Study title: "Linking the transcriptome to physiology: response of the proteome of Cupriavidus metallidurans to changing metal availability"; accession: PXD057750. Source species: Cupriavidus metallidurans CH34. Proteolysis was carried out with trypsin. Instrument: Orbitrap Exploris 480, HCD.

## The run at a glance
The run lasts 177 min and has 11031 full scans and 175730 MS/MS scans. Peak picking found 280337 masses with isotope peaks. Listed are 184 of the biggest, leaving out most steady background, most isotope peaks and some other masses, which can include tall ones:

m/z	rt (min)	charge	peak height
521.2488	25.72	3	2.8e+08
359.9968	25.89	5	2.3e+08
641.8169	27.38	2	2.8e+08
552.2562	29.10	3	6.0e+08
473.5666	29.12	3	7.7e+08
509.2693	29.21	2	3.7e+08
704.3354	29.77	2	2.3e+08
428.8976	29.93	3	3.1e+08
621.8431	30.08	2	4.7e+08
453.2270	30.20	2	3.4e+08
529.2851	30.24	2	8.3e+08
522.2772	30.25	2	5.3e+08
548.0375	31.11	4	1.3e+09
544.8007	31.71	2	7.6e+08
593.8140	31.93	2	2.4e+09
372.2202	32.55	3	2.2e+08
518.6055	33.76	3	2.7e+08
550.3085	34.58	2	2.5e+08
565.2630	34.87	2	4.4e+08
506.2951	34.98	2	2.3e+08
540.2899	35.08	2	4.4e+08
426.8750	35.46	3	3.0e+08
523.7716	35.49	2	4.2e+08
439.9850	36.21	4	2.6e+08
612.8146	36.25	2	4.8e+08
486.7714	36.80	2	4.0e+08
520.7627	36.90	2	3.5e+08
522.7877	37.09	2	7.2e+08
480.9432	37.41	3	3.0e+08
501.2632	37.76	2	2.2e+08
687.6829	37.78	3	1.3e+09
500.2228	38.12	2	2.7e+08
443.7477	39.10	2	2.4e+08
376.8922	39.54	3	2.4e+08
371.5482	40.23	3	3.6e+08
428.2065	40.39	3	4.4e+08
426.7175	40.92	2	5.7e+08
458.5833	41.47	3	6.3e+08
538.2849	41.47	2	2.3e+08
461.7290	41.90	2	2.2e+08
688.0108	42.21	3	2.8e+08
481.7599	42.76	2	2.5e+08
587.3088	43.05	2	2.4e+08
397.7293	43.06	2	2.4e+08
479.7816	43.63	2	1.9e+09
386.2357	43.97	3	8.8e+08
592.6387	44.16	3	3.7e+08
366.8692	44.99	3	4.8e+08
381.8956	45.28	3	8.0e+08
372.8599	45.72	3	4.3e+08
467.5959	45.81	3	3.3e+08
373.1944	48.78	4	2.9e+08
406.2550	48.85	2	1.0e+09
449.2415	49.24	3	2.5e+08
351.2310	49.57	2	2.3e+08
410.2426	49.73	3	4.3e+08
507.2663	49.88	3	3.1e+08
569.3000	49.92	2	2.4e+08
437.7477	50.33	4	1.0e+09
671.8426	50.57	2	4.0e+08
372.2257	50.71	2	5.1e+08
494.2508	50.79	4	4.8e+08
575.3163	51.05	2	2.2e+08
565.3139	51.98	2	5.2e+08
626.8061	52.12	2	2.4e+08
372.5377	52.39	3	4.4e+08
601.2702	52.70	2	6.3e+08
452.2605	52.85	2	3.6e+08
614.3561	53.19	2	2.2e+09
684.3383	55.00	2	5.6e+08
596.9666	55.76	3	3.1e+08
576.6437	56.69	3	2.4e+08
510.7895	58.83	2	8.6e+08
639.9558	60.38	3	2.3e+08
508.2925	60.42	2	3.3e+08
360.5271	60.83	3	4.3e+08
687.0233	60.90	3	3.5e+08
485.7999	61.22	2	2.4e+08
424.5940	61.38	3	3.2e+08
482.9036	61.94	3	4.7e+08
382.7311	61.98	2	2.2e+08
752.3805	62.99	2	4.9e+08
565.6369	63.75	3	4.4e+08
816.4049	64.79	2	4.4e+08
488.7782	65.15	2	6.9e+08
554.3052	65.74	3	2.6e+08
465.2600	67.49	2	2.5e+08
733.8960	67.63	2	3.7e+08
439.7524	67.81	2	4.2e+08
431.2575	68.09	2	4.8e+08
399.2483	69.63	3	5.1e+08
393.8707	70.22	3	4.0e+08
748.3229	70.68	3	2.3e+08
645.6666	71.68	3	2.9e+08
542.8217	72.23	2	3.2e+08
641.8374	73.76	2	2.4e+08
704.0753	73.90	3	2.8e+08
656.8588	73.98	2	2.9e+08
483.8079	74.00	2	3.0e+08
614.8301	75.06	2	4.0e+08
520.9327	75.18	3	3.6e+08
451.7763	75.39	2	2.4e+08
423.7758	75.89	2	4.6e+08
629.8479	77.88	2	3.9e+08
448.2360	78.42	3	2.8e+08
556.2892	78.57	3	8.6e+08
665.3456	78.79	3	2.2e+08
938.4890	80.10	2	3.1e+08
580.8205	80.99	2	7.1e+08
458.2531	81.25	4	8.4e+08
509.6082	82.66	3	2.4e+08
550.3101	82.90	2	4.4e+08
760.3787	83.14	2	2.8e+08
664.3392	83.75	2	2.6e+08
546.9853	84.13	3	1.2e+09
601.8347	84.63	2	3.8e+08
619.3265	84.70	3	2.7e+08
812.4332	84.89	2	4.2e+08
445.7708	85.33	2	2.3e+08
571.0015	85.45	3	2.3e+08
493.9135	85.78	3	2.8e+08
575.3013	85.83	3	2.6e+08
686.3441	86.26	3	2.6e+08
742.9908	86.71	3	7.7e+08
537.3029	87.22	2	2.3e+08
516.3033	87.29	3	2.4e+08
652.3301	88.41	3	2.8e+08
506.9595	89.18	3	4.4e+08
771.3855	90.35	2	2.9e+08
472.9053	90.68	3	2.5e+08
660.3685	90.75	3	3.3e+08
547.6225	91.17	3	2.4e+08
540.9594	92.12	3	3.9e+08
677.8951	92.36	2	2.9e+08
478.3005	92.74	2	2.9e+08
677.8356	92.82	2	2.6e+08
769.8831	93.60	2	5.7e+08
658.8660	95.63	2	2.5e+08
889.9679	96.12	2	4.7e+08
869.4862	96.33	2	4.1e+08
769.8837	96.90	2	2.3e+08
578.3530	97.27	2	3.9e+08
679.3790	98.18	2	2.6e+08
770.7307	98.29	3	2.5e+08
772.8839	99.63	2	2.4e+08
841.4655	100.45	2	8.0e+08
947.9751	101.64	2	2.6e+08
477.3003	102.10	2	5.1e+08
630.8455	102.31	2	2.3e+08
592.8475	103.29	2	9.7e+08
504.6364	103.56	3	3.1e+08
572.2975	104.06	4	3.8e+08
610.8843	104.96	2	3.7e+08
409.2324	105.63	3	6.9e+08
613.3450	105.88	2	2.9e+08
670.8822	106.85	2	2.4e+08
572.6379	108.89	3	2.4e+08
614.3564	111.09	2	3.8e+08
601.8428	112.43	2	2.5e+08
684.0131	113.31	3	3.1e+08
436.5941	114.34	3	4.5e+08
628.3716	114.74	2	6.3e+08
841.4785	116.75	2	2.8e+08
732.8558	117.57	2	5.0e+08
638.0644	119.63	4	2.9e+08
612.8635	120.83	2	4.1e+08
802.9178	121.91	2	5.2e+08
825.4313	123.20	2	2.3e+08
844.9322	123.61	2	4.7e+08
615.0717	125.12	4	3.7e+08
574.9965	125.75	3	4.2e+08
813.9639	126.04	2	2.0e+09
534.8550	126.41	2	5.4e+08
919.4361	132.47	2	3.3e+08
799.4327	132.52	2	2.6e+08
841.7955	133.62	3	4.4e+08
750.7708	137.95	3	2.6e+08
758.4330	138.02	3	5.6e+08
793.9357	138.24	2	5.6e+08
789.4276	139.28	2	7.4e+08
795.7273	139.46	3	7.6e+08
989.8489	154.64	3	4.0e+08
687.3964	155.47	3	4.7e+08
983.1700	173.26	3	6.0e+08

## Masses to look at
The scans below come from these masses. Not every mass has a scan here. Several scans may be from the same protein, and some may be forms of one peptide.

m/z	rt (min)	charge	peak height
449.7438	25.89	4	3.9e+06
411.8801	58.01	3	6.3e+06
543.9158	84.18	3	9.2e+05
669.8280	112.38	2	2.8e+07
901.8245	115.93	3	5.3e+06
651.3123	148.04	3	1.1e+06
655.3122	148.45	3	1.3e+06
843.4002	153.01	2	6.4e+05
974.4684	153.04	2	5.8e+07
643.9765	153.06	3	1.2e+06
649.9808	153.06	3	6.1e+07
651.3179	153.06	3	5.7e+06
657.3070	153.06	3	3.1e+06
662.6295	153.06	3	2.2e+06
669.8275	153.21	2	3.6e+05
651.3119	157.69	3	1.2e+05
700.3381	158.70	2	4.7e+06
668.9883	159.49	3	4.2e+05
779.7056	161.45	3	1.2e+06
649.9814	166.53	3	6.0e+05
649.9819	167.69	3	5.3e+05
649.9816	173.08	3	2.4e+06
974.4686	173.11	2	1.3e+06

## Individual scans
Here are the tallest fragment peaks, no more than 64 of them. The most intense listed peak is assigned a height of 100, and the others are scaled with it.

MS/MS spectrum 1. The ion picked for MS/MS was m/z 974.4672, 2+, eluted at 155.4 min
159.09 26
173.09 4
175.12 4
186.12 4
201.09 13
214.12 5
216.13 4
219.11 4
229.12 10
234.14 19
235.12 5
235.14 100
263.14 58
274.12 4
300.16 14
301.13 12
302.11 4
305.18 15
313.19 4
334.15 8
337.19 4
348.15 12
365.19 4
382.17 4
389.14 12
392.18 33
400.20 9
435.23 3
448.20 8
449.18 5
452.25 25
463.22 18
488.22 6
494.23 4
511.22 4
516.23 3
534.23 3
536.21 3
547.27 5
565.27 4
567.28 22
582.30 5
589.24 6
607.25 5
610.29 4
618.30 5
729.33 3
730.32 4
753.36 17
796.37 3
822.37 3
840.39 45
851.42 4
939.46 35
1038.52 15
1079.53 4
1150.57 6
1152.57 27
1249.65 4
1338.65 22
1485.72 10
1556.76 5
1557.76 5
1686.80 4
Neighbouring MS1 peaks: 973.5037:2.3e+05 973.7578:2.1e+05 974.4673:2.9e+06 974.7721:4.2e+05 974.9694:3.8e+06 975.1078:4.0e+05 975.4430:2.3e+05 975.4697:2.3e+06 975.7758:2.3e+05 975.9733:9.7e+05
Annotation:
- y2, 234.14
- y3, 305.18
- y4, 452.25
- y5, 567.28
- y6, 753.36
- y7, 840.39
- y8, 939.46
- y9, 1038.52
- y10, 1152.57
- y11, 1338.65
- y12, 1485.72
- y13, 1556.76
- b2, 263.14
- b3, 392.18
- b4, 463.22
- b5, 610.29
- b6, 796.37
- y2-H2O, 216.13
- y4-NH3, 435.23
- y7-H2O, 822.37
- a2, 235.14
- a5, 582.30
- int. EA-CO, 173.09
- int. NV-CO, 186.12
- int. EA, 201.09
- int. NV, 214.12
- int. AF, 219.11
- int. VE, 229.12
- int. SW, 274.12
- int. VEA, 300.16
- int. NVV, 313.19
- int. EAF, 348.15
- int. SWD, 389.14
- int. WNV, 400.20
- int. FWN, 448.20
- int. WDF, 449.18
- int. VSWD, 488.22
- int. EAFW, 534.23
- int. SWDF, 536.21
- int. FWNV, 547.27
- Imm-W, 159.09
- y13 iso1, 1557.76
Shortlist:
  YVEAFWNVVSWDFASK | 99%

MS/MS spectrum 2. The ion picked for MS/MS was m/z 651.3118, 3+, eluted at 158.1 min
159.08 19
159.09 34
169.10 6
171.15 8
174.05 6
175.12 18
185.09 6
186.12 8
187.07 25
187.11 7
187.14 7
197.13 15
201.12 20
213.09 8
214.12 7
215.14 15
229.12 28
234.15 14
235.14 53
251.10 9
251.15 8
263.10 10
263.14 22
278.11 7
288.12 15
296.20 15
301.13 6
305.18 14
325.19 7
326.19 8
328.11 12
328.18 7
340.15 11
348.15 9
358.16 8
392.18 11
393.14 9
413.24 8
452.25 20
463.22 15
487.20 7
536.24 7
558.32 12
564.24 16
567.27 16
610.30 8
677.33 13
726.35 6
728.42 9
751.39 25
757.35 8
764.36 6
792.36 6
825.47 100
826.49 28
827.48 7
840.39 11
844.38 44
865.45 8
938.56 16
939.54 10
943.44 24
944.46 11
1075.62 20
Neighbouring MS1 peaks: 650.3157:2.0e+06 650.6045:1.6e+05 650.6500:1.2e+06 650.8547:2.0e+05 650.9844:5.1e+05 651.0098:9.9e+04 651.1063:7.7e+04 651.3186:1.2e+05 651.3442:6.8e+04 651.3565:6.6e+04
Against scan 1, this peptide measures about 3.99 Da heavier. Shared peaks include scan 1's b2, b3, b4, y2, y3, y4 and y5. Shifted by that mass: scan 1's y6 to 757.35, y7 to 844.38, y8 to 943.44.
Annotation:
- y2, 234.15
- y3, 305.18
- y4, 452.25
- y5, 567.27
- y6, 757.35
- y7, 844.38
- y8, 943.44
- b2, 263.14
- b3, 392.18
- b4, 463.22
- a2, 235.14
- int. EAF, 348.15
- int. SW(+3.99)D, 393.14
- Imm-W, 159.09
Shortlist:
  YVEAFWNVVSW(+3.99)DFASK | 90%

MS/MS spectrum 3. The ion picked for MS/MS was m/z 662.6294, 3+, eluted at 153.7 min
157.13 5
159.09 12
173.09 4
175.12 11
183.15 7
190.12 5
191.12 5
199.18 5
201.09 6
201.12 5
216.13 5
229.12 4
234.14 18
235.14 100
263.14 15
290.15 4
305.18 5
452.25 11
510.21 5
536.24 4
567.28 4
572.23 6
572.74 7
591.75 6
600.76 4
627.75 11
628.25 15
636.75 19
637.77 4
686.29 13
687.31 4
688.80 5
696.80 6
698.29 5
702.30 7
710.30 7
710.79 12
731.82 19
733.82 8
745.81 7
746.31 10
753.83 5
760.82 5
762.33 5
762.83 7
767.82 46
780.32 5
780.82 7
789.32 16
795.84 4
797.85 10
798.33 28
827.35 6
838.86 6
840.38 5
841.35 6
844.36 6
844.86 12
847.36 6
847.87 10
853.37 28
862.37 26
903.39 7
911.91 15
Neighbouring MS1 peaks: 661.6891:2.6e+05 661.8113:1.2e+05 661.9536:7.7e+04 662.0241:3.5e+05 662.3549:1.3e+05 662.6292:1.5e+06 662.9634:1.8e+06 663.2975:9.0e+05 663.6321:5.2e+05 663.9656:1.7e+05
Annotation: nothing assigned
Shortlist: unassigned

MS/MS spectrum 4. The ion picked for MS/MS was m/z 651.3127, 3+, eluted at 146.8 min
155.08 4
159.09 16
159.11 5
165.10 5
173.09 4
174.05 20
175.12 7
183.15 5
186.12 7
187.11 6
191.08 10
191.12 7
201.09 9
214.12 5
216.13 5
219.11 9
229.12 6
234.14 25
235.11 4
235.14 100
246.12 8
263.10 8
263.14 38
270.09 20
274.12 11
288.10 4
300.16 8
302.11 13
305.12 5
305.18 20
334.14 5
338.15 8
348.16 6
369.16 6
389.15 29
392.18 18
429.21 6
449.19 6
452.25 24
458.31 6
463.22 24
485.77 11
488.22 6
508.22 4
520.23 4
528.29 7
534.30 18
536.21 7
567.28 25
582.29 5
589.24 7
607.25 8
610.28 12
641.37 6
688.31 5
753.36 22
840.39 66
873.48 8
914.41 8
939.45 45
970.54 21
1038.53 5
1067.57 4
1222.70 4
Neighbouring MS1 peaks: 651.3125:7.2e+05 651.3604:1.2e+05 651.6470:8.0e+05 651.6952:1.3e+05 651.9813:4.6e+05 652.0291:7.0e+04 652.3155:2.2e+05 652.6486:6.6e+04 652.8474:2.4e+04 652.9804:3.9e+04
Same precursor as scan 2, but 11 min earlier. A modification may sit on another residue here, which would move the fragments between the two sites. Shared peaks include scan 2's b2, b3, b4, y2, y3, y4 and y5.
Annotation:
- y2, 234.14
- y3, 305.18
- y4, 452.25
- y5, 567.28
- y6, 753.36
- y7, 840.39
- y8, 939.45
- y9, 1038.53
- b2, 263.14
- b3, 392.18
- b4, 463.22
- b5, 610.28
- b7, 914.41
- y2-H2O, 216.13
- a2, 235.14
- a5, 582.29
- int. VS-CO, 159.11
- int. EA-CO, 173.09
- int. NV-CO, 186.12
- int. VS, 187.11
- int. AF-CO, 191.12
- int. EA, 201.09
- int. NV, 214.12
- int. AF, 219.11
- int. VE, 229.12
- int. SW-CO, 246.12
- int. DF, 263.10
- int. SW, 274.12
- int. VEA, 300.16
- int. WD, 302.11
- int. W(+3.99)N, 305.12
- int. DFA, 334.14
- int. FW(+3.99), 338.15
- int. EAF, 348.16
- int. SWD, 389.15
- int. SWDF, 536.21
- Imm-W, 159.09
Shortlist:
  YVEAFW(+3.99)NVVSWDFASK | 85%

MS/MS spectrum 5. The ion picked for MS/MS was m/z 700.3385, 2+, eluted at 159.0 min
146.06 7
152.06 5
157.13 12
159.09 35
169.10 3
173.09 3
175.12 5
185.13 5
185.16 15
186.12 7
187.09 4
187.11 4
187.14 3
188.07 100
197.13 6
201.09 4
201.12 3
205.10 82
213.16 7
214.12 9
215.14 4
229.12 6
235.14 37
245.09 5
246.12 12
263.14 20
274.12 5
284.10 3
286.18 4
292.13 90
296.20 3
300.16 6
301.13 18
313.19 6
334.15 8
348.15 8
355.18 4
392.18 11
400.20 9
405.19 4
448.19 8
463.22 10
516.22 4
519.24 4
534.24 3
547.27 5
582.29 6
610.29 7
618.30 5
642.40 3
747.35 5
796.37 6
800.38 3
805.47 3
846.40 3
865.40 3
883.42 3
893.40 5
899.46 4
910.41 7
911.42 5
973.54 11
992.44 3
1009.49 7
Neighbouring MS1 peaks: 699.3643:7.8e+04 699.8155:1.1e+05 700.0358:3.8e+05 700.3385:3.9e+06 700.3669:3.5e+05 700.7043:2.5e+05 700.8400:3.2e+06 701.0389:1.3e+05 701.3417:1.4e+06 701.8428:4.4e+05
Compared with scan 1, the neutral mass is about 548.26 Da lighter. Shared peaks include scan 1's b2, b3, b4, b5 and b6. Shifted by that mass: that scan's y6 to 205.10 (y1 here), y7 to 292.13 (y2 here).
Annotation:
- y1, 205.10
- y2, 292.13
- b2, 263.14
- b3, 392.18
- b4, 463.22
- b5, 610.29
- b6, 796.37
- b7, 910.41
- b8, 1009.49
- y1-H2O, 187.09
- y2-H2O, 274.12
- b7-NH3, 893.40
- b8-NH3, 992.44
- a2, 235.14
- a5, 582.29
- int. VS-H2O, 169.10
- int. EA-CO, 173.09
- int. NV-CO, 186.12
- int. VS, 187.11
- int. EA, 201.09
- int. VE-CO, 201.12
- int. NV, 214.12
- int. VE, 229.12
- int. VVS, 286.18
- int. VEA, 300.16
- int. WN, 301.13
- int. NVV, 313.19
- int. FW, 334.15
- int. EAF, 348.15
- int. WNV, 400.20
- int. AFW, 405.19
- int. AFWN, 519.24
- int. EAFW, 534.24
- int. FWNV, 547.27
- Imm-W, 159.09
Shortlist:
  YVEAFWNVVSW | 99%

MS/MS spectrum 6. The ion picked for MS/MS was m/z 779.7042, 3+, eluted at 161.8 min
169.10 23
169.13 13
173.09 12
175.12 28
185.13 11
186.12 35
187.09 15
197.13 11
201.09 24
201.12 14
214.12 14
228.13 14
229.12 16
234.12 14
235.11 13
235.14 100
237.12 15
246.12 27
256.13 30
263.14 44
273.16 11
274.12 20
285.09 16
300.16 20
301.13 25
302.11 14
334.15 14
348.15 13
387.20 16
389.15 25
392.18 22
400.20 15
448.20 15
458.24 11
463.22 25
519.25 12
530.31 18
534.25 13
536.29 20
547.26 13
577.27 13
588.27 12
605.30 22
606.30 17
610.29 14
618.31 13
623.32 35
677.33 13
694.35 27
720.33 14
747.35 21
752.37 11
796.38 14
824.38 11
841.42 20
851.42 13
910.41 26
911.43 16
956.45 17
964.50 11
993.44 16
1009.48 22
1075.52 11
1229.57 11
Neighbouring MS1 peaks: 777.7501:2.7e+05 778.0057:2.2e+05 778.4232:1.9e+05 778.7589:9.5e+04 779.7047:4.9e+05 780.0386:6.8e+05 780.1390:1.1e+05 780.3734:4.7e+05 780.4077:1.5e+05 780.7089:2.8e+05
Against scan 1, the neutral mass is about 389.17 Da heavier. Shared peaks include scan 1's b2, b3, b4 and b5. Shifted by that mass: that scan's y2 to 623.32 (y5 here), y3 to 694.35 (y6 here), y4 to 841.42 (y7 here), y5 to 956.45 (y8 here), y7 to 1229.57 (y10 here).
Annotation:
- y2, 237.12
- y4, 536.29
- y5, 623.32
- y6, 694.35
- y7, 841.42
- y8, 956.45
- y10, 1229.57
- b2, 263.14
- b3, 392.18
- b4, 463.22
- b5, 610.29
- b7, 910.41
- b8, 1009.48
- y4-NH3, 519.25
- y5-H2O, 605.30
- y6-NH3, 677.33
- a2, 235.14
- int. EA-CO, 173.09
- int. NV-CO, 186.12
- int. EA, 201.09
- int. VE-CO, 201.12
- int. NV, 214.12
- int. VE, 229.12
- int. SW-CO, 246.12
- int. SK(+57.02), 273.16
- int. SW, 274.12
- int. VEA, 300.16
- int. WN, 301.13
- int. WD, 302.11
- int. FW, 334.15
- int. EAF, 348.15
- int. SK(+57.02)N, 387.20
- int. SWD, 389.15
- int. WNV, 400.20
- int. FWN, 448.20
- int. ASK(+57.02)N, 458.24
- int. FWNV, 547.26
Shortlist:
  YVEAFWNVVSWDFASK(+57.02)NFA | 70%

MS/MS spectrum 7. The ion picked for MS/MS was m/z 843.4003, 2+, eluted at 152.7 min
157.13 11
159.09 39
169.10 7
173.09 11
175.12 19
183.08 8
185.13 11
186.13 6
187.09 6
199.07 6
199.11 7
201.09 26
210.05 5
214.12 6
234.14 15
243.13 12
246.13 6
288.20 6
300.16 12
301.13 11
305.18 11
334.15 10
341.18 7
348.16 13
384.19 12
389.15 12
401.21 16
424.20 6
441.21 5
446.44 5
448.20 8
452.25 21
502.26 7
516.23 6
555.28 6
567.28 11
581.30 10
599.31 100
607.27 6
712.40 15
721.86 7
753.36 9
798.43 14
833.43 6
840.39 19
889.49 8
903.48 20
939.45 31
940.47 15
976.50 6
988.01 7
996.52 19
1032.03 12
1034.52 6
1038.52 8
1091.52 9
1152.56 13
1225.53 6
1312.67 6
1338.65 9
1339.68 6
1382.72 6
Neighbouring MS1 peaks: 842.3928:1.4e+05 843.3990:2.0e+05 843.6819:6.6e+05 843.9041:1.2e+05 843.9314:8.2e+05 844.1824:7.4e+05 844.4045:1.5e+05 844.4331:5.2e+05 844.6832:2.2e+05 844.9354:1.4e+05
Against scan 1, this peptide measures about 262.13 Da lighter. Shared peaks include scan 1's y4, y5, y6, y7, y8, y9, y10 and y11. Shifted by that mass: scan 1's b4 to 201.09 (b2 here), b5 to 348.16 (b3 here).
Annotation:
- y2, 234.14
- y3, 305.18
- y4, 452.25
- y5, 567.28
- y6, 753.36
- y7, 840.39
- y8, 939.45
- y9, 1038.52
- y10, 1152.56
- y11, 1338.65
- b2, 201.09
- b3, 348.16
- b2-H2O, 183.08
- b4-H2O, 516.23
- a2, 173.09
- int. FWN, 448.20
- Imm-W, 159.09
Shortlist:
  EAFWNVVSWDFASK | 99%

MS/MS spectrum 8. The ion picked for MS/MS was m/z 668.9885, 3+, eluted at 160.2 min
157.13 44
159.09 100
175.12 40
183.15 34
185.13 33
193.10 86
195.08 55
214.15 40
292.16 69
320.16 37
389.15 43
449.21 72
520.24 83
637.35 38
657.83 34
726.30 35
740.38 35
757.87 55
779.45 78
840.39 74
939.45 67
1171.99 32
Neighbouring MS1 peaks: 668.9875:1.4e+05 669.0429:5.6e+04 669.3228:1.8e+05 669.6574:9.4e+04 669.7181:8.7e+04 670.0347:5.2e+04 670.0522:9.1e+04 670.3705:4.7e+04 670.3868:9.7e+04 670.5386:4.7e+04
Annotation:
- y7, 840.39
- y8, 939.45
- b2, 320.16
- b3, 449.21
- b4, 520.24
- a1, 193.10
- a2, 292.16
- int. SWD, 389.15
- Imm-W, 159.09
Shortlist:
  (+57.02)-YVEAFWNVVSWDFASK | 40%

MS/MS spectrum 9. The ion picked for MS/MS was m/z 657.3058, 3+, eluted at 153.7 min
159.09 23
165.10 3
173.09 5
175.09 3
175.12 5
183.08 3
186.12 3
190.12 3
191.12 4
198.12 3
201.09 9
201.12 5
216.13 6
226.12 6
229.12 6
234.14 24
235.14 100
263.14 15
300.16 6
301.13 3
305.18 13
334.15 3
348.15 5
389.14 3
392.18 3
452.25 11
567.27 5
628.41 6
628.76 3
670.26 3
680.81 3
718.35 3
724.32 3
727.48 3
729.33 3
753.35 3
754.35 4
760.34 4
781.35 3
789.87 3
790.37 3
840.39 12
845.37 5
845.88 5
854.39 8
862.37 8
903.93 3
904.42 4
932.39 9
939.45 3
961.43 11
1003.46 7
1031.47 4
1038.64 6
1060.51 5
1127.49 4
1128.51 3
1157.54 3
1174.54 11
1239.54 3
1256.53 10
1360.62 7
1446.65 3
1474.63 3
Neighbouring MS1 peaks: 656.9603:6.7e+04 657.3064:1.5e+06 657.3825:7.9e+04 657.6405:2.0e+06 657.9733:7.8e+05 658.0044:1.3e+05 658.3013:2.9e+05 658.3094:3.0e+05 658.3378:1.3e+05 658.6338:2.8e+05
Annotation: nothing assigned
Shortlist: no reliable match

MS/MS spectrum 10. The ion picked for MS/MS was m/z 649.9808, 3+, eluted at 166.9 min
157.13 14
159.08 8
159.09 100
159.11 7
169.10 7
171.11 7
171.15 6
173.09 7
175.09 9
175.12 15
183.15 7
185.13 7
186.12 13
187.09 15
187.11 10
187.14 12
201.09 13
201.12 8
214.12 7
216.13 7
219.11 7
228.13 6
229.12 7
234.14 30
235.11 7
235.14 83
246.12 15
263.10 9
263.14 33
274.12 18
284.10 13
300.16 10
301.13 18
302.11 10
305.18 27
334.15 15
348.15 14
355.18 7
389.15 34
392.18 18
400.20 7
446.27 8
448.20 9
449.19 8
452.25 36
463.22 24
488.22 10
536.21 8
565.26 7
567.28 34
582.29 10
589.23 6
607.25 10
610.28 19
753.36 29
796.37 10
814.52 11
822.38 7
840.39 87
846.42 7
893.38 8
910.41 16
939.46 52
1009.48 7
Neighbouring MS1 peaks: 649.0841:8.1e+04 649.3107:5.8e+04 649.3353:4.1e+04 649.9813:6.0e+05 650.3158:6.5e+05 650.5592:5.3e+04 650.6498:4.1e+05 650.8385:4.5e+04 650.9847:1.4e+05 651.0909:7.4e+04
Same neutral mass as scan 1, in a different charge state, but 12 min later. The peaks in common include scan 1's b6, y2, y3, y4, y5, y6, y7 and y8.
Annotation:
- y2, 234.14
- y3, 305.18
- y4, 452.25
- y5, 567.28
- y6, 753.36
- y7, 840.39
- y8, 939.46
- b2, 263.14
- b3, 392.18
- b4, 463.22
- b5, 610.28
- b6, 796.37
- b7, 910.41
- b8, 1009.48
- y2-H2O, 216.13
- y7-H2O, 822.38
- b7-NH3, 893.38
- a2, 235.14
- a5, 582.29
- int. AS, 159.08
- int. VS-CO, 159.11
- int. VS-H2O, 169.10
- int. EA-CO, 173.09
- int. NV-CO, 186.12
- int. VS, 187.11
- int. EA, 201.09
- int. VE-CO, 201.12
- int. NV, 214.12
- int. AF, 219.11
- int. VE, 229.12
- int. DF-CO, 235.11
- int. SW-CO, 246.12
- int. DF, 263.10
- int. SW, 274.12
- int. VEA, 300.16
- int. WN, 301.13
- int. EAF, 348.15
- int. SWD, 389.15
- int. WNV, 400.20
- int. FWN, 448.20
- int. VSWD, 488.22
- Imm-W, 159.09
Shortlist:
  YVEAFWNVVSWDFASK | 99%

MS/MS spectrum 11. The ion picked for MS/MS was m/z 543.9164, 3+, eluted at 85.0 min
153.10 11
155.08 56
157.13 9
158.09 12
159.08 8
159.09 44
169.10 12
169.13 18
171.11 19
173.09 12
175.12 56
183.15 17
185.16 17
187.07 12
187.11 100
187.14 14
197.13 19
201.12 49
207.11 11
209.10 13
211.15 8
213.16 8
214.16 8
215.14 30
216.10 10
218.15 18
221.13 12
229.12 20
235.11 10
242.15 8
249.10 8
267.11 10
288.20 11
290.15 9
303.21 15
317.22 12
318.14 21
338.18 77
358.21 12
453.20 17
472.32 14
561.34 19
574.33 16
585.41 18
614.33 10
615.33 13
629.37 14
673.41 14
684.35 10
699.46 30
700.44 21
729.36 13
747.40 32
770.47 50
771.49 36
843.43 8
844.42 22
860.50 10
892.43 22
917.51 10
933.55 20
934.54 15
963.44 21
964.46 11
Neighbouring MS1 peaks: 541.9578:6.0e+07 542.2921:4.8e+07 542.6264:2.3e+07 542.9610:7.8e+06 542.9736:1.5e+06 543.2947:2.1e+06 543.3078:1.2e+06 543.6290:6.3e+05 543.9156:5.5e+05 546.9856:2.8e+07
Annotation:
- y1, 175.12
- y2, 338.18
- y3, 453.20
- y5, 729.36
- y6, 892.43
- y7, 963.44
- y1-NH3, 158.09
- a2, 187.11
- Imm-W, 159.09
Shortlist:
  DVWEHAYYIDYR | 99%

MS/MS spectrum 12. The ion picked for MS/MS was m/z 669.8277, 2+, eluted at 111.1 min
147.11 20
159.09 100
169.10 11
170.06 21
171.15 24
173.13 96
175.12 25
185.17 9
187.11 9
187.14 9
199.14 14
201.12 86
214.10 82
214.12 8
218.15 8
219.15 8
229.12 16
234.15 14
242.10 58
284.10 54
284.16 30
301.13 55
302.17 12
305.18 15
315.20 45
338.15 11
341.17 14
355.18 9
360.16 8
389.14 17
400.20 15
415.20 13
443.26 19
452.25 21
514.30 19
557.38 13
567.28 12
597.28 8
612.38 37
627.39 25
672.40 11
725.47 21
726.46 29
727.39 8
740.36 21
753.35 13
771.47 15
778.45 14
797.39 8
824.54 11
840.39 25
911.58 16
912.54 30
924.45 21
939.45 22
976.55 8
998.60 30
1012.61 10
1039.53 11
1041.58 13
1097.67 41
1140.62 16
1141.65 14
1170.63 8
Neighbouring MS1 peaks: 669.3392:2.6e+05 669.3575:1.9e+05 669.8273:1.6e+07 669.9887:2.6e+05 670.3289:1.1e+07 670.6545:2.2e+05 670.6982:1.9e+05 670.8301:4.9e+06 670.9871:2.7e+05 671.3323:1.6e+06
Relative to scan 7, this peptide measures about 347.15 Da lighter. The peaks in common include that scan's y2, y3, y4, y5, y6, y7 and y8.
Annotation:
- y1, 147.11
- y2, 234.15
- y3, 305.18
- y4, 452.25
- y5, 567.28
- y6, 753.35
- y7, 840.39
- y8, 939.45
- b2, 301.13
- b3, 400.20
- b2-NH3, 284.10
- int. SWD, 389.14
- Imm-W, 159.09
Shortlist:
  WNVVSWDFASK | 99%

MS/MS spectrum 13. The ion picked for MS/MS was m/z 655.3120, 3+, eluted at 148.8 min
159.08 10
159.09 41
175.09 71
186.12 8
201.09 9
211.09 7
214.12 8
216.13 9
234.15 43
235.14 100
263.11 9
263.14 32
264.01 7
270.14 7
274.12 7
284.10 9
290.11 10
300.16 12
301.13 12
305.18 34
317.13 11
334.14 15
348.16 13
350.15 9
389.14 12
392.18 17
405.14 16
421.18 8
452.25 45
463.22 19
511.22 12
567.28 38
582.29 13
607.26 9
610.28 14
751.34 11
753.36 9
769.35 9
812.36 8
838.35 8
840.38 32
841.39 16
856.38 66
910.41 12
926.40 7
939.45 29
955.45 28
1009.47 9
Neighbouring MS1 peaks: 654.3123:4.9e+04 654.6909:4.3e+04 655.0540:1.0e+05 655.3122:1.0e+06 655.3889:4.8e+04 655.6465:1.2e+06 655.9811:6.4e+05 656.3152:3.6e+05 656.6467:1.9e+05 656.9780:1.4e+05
Against scan 10, the neutral mass is about 15.99 Da heavier. Recurring here: that scan's b4, b5, b7, b8, y2, y3, y4 and y5. Shifted by that mass: that scan's y6 to 769.35, y7 to 856.38, y8 to 955.45.
Annotation:
- y2, 234.15
- y3, 305.18
- y4, 452.25
- y5, 567.28
- y6, 769.35
- y7, 856.38
- y8, 955.45
- b2, 263.14
- b3, 392.18
- b4, 463.22
- b5, 610.28
- b7, 910.41
- b8, 1009.47
- y2-H2O, 216.13
- y6-H2O, 751.34
- a2, 235.14
- int. AS, 159.08
- int. NV-CO, 186.12
- int. EA, 201.09
- int. NV, 214.12
- int. SW(+15.99), 290.11
- int. VEA, 300.16
- int. WN, 301.13
- int. EAF, 348.16
- int. SW(+15.99)D, 405.14
- Imm-W, 159.09
Shortlist:
  YVEAFWNVVSW(+15.99)DFASK | 65%
  YVEAFW(+15.99)NVVSWDFASK | 5%

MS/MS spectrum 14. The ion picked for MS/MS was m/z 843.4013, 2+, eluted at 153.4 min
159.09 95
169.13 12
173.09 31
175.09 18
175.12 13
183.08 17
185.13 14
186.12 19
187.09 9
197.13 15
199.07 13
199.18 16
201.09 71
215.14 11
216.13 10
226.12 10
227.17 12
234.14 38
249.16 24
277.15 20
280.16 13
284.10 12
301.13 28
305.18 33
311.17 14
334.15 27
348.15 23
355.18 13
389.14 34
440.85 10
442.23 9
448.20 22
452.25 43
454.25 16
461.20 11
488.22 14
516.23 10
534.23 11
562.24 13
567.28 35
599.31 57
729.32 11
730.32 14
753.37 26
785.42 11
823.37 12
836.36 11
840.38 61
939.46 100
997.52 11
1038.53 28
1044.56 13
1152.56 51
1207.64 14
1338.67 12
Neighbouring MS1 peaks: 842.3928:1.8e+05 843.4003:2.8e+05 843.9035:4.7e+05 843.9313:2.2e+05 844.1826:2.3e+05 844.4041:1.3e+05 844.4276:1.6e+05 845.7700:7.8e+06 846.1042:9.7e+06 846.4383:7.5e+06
Same precursor as scan 7. Shared peaks include scan 7's y4, y5, y6, y7, y8, y9, y10 and y11.
Annotation:
- y2, 234.14
- y3, 305.18
- y4, 452.25
- y5, 567.28
- y6, 753.37
- y7, 840.38
- y8, 939.46
- y9, 1038.53
- y10, 1152.56
- y11, 1338.67
- b2, 201.09
- b3, 348.15
- b4, 534.23
- y2-H2O, 216.13
- y7-NH3, 823.37
- b2-H2O, 183.08
- b4-H2O, 516.23
- b6-NH3, 730.32
- a2, 173.09
- int. WN, 301.13
- int. FW, 334.15
- int. SWD, 389.14
- int. FWN, 448.20
- Imm-W, 159.09
Shortlist:
  EAFWNVVSWDFASK | 99%

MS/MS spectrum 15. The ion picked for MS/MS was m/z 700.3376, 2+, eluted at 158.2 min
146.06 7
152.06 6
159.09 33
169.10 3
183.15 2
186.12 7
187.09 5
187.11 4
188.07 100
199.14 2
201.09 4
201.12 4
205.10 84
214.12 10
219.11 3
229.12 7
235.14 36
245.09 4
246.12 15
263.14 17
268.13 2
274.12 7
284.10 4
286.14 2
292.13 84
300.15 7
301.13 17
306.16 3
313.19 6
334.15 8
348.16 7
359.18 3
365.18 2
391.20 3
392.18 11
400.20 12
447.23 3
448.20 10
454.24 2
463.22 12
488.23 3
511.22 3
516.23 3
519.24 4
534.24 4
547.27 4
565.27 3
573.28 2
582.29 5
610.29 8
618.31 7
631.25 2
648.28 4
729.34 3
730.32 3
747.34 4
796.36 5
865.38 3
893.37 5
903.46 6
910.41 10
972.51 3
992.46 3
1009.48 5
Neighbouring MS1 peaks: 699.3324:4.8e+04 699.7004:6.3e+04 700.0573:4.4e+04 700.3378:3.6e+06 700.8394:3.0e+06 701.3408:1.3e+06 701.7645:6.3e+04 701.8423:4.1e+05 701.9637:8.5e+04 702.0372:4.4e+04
The same precursor as scan 5. The peaks in common include that scan's b3, b4, b5, b6, b7, b8, y1 and y2.
Annotation:
- y1, 205.10
- y2, 292.13
- y3, 391.20
- b2, 263.14
- b3, 392.18
- b4, 463.22
- b5, 610.29
- b6, 796.36
- b7, 910.41
- b8, 1009.48
- y1-H2O, 187.09
- y2-H2O, 274.12
- b8-NH3, 992.46
- a2, 235.14
- a5, 582.29
- int. VS-H2O, 169.10
- int. NV-CO, 186.12
- int. VS, 187.11
- int. VV, 199.14
- int. EA, 201.09
- int. VE-CO, 201.12
- int. NV, 214.12
- int. AF, 219.11
- int. VE, 229.12
- int. VEA, 300.15
- int. WN, 301.13
- int. FW-CO, 306.16
- int. NVV, 313.19
- int. FW, 334.15
- int. EAF, 348.16
- int. WNV, 400.20
- int. VEAF, 447.23
- int. FWN, 448.20
- int. EAFW, 534.24
- int. FWNV, 547.27
- Imm-W, 159.09
Shortlist:
  YVEAFWNVVSW | 99%

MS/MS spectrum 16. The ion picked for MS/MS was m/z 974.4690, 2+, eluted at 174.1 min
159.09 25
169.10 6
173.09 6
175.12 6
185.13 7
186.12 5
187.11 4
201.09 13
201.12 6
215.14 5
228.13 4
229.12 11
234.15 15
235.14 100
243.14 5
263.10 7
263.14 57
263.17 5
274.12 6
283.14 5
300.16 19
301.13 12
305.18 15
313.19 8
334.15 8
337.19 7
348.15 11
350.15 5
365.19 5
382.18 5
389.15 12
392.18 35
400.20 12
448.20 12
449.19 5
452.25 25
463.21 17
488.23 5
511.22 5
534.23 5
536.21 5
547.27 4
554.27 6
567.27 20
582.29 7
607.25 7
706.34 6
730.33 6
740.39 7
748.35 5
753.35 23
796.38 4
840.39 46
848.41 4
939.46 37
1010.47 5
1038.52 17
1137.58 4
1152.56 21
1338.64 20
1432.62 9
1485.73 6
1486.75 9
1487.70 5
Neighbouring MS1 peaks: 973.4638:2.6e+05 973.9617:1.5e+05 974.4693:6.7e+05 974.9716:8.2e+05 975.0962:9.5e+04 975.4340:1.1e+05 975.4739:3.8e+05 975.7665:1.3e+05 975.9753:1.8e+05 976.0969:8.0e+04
Same neutral mass as scan 10, at another charge, but 7 min later. Recurring here: scan 10's b6, y2, y3, y4, y5, y6, y7 and y8.
Annotation:
- y2, 234.15
- y3, 305.18
- y4, 452.25
- y5, 567.27
- y6, 753.35
- y7, 840.39
- y8, 939.46
- y9, 1038.52
- y10, 1152.56
- y11, 1338.64
- y12, 1485.73
- b2, 263.14
- b3, 392.18
- b4, 463.21
- b6, 796.38
- a2, 235.14
- int. VS-H2O, 169.10
- int. EA-CO, 173.09
- int. VS, 187.11
- int. EA, 201.09
- int. VE-CO, 201.12
- int. VE, 229.12
- int. DF, 263.10
- int. SW, 274.12
- int. VEA, 300.16
- int. WN, 301.13
- int. NVV, 313.19
- int. EAF, 348.15
- int. SWD, 389.15
- int. WNV, 400.20
- int. FWN, 448.20
- int. EAFW, 534.23
- Imm-W, 159.09
Shortlist:
  YVEAFWNVVSWDFASK | 99%

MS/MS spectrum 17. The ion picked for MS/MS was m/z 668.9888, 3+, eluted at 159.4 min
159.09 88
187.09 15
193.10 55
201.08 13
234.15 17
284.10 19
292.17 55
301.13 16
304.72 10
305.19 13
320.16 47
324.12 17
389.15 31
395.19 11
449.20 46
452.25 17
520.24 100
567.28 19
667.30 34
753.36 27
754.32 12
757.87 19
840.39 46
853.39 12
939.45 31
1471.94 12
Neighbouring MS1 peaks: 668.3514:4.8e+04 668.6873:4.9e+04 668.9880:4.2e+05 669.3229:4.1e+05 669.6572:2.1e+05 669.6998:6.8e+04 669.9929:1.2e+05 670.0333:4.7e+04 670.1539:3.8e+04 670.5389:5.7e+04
Against scan 16, the neutral mass is about 57.02 Da heavier. The peaks in common include that scan's y2, y3, y4, y5, y6, y7 and y8. Shifted by that mass: that scan's b2 to 320.16, b3 to 449.20, b4 to 520.24, b6 to 853.39.
Annotation:
- y2, 234.15
- y3, 305.19
- y4, 452.25
- y5, 567.28
- y6, 753.36
- y7, 840.39
- y8, 939.45
- b2, 320.16
- b3, 449.20
- b4, 520.24
- b5, 667.30
- b6, 853.39
- a1, 193.10
- a2, 292.17
- int. EA, 201.08
- int. WN, 301.13
- int. SWD, 389.15
- Imm-W, 159.09
Shortlist:
  (+57.02)-YVEAFWNVVSWDFASK | 75%

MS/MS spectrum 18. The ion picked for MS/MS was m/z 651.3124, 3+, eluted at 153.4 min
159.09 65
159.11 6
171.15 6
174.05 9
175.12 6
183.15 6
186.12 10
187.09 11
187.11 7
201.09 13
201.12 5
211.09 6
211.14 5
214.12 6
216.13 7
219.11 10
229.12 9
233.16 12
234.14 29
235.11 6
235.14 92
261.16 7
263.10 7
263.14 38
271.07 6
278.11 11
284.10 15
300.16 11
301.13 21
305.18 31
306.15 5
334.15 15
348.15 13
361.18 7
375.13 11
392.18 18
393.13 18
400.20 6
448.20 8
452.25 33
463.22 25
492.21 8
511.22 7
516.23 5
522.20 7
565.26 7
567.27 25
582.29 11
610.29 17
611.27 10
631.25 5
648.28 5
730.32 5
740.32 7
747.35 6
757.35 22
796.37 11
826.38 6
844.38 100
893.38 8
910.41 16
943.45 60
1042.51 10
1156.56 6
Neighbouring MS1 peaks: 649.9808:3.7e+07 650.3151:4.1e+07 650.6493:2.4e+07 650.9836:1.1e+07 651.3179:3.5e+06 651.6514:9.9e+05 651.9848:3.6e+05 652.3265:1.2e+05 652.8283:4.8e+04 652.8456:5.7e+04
The same precursor as scan 4, but 7 min later. A modification may sit on another residue here, which would move the fragments between the two sites. Shared peaks include that scan's b2, b3, b4, b5, y2, y3, y4 and y5.
Annotation:
- y2, 234.14
- y3, 305.18
- y4, 452.25
- y5, 567.27
- y6, 757.35
- y7, 844.38
- y8, 943.45
- y9, 1042.51
- y10, 1156.56
- b2, 263.14
- b3, 392.18
- b4, 463.22
- b5, 610.29
- b6, 796.37
- b7, 910.41
- y2-H2O, 216.13
- y6-NH3, 740.32
- y7-H2O, 826.38
- b7-NH3, 893.38
- a2, 235.14
- a5, 582.29
- int. VS-CO, 159.11
- int. NV-CO, 186.12
- int. VS, 187.11
- int. EA, 201.09
- int. VE-CO, 201.12
- int. NV, 214.12
- int. AF, 219.11
- int. VE, 229.12
- int. DF, 263.10
- int. SW(+3.99), 278.11
- int. VEA, 300.16
- int. WN, 301.13
- int. EAF, 348.15
- int. WNV, 400.20
- int. VSW(+3.99)D, 492.21
- Imm-W, 159.09
Shortlist:
  YVEAFWNVVSW(+3.99)DFASK | 90%

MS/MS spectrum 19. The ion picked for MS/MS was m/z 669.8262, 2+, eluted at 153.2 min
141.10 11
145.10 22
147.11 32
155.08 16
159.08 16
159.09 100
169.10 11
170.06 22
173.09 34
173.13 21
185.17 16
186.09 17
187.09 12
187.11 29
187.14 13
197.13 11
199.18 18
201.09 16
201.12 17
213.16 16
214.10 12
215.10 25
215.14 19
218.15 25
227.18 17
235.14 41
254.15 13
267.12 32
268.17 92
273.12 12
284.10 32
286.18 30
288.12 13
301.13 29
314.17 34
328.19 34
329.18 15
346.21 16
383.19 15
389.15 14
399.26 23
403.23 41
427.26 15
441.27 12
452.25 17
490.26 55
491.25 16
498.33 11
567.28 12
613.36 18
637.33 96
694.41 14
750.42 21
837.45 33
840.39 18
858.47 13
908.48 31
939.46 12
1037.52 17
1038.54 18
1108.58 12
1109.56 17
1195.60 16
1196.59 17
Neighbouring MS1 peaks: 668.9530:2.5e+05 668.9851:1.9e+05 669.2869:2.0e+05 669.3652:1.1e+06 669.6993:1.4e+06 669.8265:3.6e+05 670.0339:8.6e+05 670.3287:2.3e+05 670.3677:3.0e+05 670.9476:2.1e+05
The same precursor as scan 12, but 42 min later. The peaks in common include scan 12's b2, y1, y4, y5, y7 and y8.
Annotation:
- y1, 147.11
- y4, 452.25
- y5, 567.28
- y7, 840.39
- y8, 939.46
- y9, 1038.54
- b2, 301.13
- b2-NH3, 284.10
- Imm-W, 159.09
Shortlist:
  WNVVSWDFASK | 90%

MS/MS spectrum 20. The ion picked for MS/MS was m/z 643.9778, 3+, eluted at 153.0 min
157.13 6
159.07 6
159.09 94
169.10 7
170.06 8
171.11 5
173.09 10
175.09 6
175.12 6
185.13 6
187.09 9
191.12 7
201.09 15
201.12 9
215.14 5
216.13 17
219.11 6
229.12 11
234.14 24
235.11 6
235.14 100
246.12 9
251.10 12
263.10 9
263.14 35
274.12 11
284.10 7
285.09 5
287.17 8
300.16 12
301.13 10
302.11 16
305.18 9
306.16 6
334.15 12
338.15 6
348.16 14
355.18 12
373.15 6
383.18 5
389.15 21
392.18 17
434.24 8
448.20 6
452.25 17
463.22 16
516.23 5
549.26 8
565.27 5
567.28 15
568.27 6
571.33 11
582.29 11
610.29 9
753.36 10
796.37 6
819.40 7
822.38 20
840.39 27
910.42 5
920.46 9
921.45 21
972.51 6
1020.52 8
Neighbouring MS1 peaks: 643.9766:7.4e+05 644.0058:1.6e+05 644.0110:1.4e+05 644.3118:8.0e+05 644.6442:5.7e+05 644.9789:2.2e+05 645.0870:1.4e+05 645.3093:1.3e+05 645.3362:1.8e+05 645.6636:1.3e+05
Relative to scan 1, the neutral mass is about 18.01 Da lighter. Recurring here: that scan's b4, b5, b6, y2, y3, y4, y5 and y6. Moved by the same mass: that scan's y7 to 822.38, y8 to 921.45, y9 to 1020.52.
Annotation:
- y2, 234.14
- y3, 305.18
- y4, 452.25
- y5, 567.28
- y6, 753.36
- y7, 822.38
- y8, 921.45
- y9, 1020.52
- b2, 263.14
- b3, 392.18
- b4, 463.22
- b5, 610.29
- b6, 796.37
- b7, 910.42
- y2-H2O, 216.13
- y3-H2O, 287.17
- y4-H2O, 434.24
- y5-H2O, 549.26
- a2, 235.14
- a5, 582.29
- int. AS, 159.07
- int. VS(-18.01), 169.10
- int. EA-CO, 173.09
- int. AF-CO, 191.12
- int. EA, 201.09
- int. VE-CO, 201.12
- int. AF, 219.11
- int. VE, 229.12
- int. DF, 263.10
- int. WD-CO, 274.12
- int. VEA, 300.16
- int. WN, 301.13
- int. WD, 302.11
- int. EAF, 348.16
- int. VS(-18.01)W, 355.18
- int. FWN, 448.20
- Imm-W, 159.09
Shortlist:
  YVEAFWNVVS(-18.01)WDFASK | 85%

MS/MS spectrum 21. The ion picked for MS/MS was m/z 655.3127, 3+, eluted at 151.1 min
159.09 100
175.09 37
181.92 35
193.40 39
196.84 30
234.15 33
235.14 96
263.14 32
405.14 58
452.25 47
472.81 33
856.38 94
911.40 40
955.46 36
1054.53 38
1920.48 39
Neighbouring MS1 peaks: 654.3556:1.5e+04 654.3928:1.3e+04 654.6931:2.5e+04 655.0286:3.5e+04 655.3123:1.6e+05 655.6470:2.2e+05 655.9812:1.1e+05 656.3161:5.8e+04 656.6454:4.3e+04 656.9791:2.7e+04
Annotation:
- y2, 234.15
- y4, 452.25
- y7, 856.38
- y8, 955.46
- y9, 1054.53
- b2, 263.14
- a2, 235.14
- Imm-W, 159.09
Shortlist:
  YVEAFWNVVSW(+15.99)DFASK | 40%

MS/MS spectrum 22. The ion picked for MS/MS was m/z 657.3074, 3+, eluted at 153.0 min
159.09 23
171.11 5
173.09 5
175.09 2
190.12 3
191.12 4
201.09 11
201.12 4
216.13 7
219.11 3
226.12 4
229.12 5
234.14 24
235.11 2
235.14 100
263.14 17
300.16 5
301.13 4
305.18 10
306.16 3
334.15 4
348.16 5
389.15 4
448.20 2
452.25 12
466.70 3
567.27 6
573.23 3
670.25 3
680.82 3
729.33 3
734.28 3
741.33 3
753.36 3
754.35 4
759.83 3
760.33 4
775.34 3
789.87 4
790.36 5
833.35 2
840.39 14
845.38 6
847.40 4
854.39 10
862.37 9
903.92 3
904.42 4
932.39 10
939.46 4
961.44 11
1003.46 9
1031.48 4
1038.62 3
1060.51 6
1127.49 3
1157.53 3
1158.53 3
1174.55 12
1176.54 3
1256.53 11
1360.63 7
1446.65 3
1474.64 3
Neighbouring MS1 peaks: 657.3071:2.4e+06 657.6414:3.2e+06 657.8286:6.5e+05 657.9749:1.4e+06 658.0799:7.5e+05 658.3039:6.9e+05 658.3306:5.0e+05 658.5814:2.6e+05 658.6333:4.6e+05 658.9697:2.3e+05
Annotation: nothing assigned
Shortlist: unknown

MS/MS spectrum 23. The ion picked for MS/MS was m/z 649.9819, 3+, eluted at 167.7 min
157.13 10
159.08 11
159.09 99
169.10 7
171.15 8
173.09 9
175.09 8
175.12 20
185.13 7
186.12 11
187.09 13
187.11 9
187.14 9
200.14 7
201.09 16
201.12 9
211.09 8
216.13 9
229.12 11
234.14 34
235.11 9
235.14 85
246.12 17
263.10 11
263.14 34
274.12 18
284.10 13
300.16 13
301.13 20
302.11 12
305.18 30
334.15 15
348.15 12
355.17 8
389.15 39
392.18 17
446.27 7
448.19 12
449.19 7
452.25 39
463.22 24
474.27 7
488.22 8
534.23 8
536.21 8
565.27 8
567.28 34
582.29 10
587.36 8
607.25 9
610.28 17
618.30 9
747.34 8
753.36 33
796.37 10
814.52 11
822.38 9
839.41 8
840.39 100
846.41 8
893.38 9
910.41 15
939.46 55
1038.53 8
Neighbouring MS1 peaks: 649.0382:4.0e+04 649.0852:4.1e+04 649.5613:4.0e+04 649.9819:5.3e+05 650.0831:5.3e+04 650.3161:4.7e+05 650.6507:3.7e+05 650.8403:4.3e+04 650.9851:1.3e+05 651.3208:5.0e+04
Same neutral mass as scan 16, in a different charge state, but 6 min earlier. The peaks in common include that scan's y2, y3, y4, y5, y6, y7, y8 and y9.
Annotation:
- y2, 234.14
- y3, 305.18
- y4, 452.25
- y5, 567.28
- y6, 753.36
- y7, 840.39
- y8, 939.46
- y9, 1038.53
- b2, 263.14
- b3, 392.18
- b4, 463.22
- b5, 610.28
- b6, 796.37
- b7, 910.41
- y2-H2O, 216.13
- y7-H2O, 822.38
- b7-NH3, 893.38
- a2, 235.14
- a5, 582.29
- int. AS, 159.08
- int. VS-H2O, 169.10
- int. EA-CO, 173.09
- int. VS, 187.11
- int. EA, 201.09
- int. VE-CO, 201.12
- int. VE, 229.12
- int. DF-CO, 235.11
- int. SW-CO, 246.12
- int. DF, 263.10
- int. SW, 274.12
- int. VEA, 300.16
- int. WN, 301.13
- int. EAF, 348.15
- int. SWD, 389.15
- int. FWN, 448.19
- int. VSWD, 488.22
- int. EAFW, 534.23
- Imm-W, 159.09
Shortlist:
  YVEAFWNVVSWDFASK | 99%

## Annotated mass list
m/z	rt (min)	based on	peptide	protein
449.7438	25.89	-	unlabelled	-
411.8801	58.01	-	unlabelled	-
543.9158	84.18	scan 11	DVWEHAYYIDYR	sodB
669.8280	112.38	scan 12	WNVVSWDFASK	sodB
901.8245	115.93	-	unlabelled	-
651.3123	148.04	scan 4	YVEAFW(+3.99)NVVSWDFASK	sodB
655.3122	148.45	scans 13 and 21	YVEAFWNVVSW(+15.99)DFASK (uncertain)	sodB, if the peptide is right
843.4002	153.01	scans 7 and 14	EAFWNVVSWDFASK	sodB
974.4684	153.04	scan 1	YVEAFWNVVSWDFASK	sodB
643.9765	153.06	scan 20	YVEAFWNVVS(-18.01)WDFASK	sodB
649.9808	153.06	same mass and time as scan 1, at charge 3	YVEAFWNVVSWDFASK	sodB
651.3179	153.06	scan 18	YVEAFWNVVSW(+3.99)DFASK	sodB
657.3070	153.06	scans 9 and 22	unlabelled	-
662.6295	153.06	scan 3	unlabelled	-
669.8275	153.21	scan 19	WNVVSWDFASK	sodB
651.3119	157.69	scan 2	YVEAFWNVVSW(+3.99)DFASK	sodB
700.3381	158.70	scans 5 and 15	YVEAFWNVVSW	sodB
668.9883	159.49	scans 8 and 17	(+57.02)-YVEAFWNVVSWDFASK (uncertain)	sodB, if the peptide is right
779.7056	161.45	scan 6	YVEAFWNVVSWDFASK(+57.02)NFA (uncertain)	sodB, if the peptide is right
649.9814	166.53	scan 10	YVEAFWNVVSWDFASK	sodB
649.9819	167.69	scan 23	YVEAFWNVVSWDFASK	sodB
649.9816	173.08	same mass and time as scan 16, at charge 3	YVEAFWNVVSWDFASK	sodB
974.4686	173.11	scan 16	YVEAFWNVVSWDFASK	sodB

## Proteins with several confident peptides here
- Scans 1, 2, 4, 5, 7, 10, 11, 12, 14, 15, 16, 18, 19, 20 and 23: 5 peptides of Superoxide dismutase (sodB, Q1LR01). These scans cover residues 157-168 and 174-189 of its 192 residues. Scans 6, 8, 13, 17 and 21 may belong here too.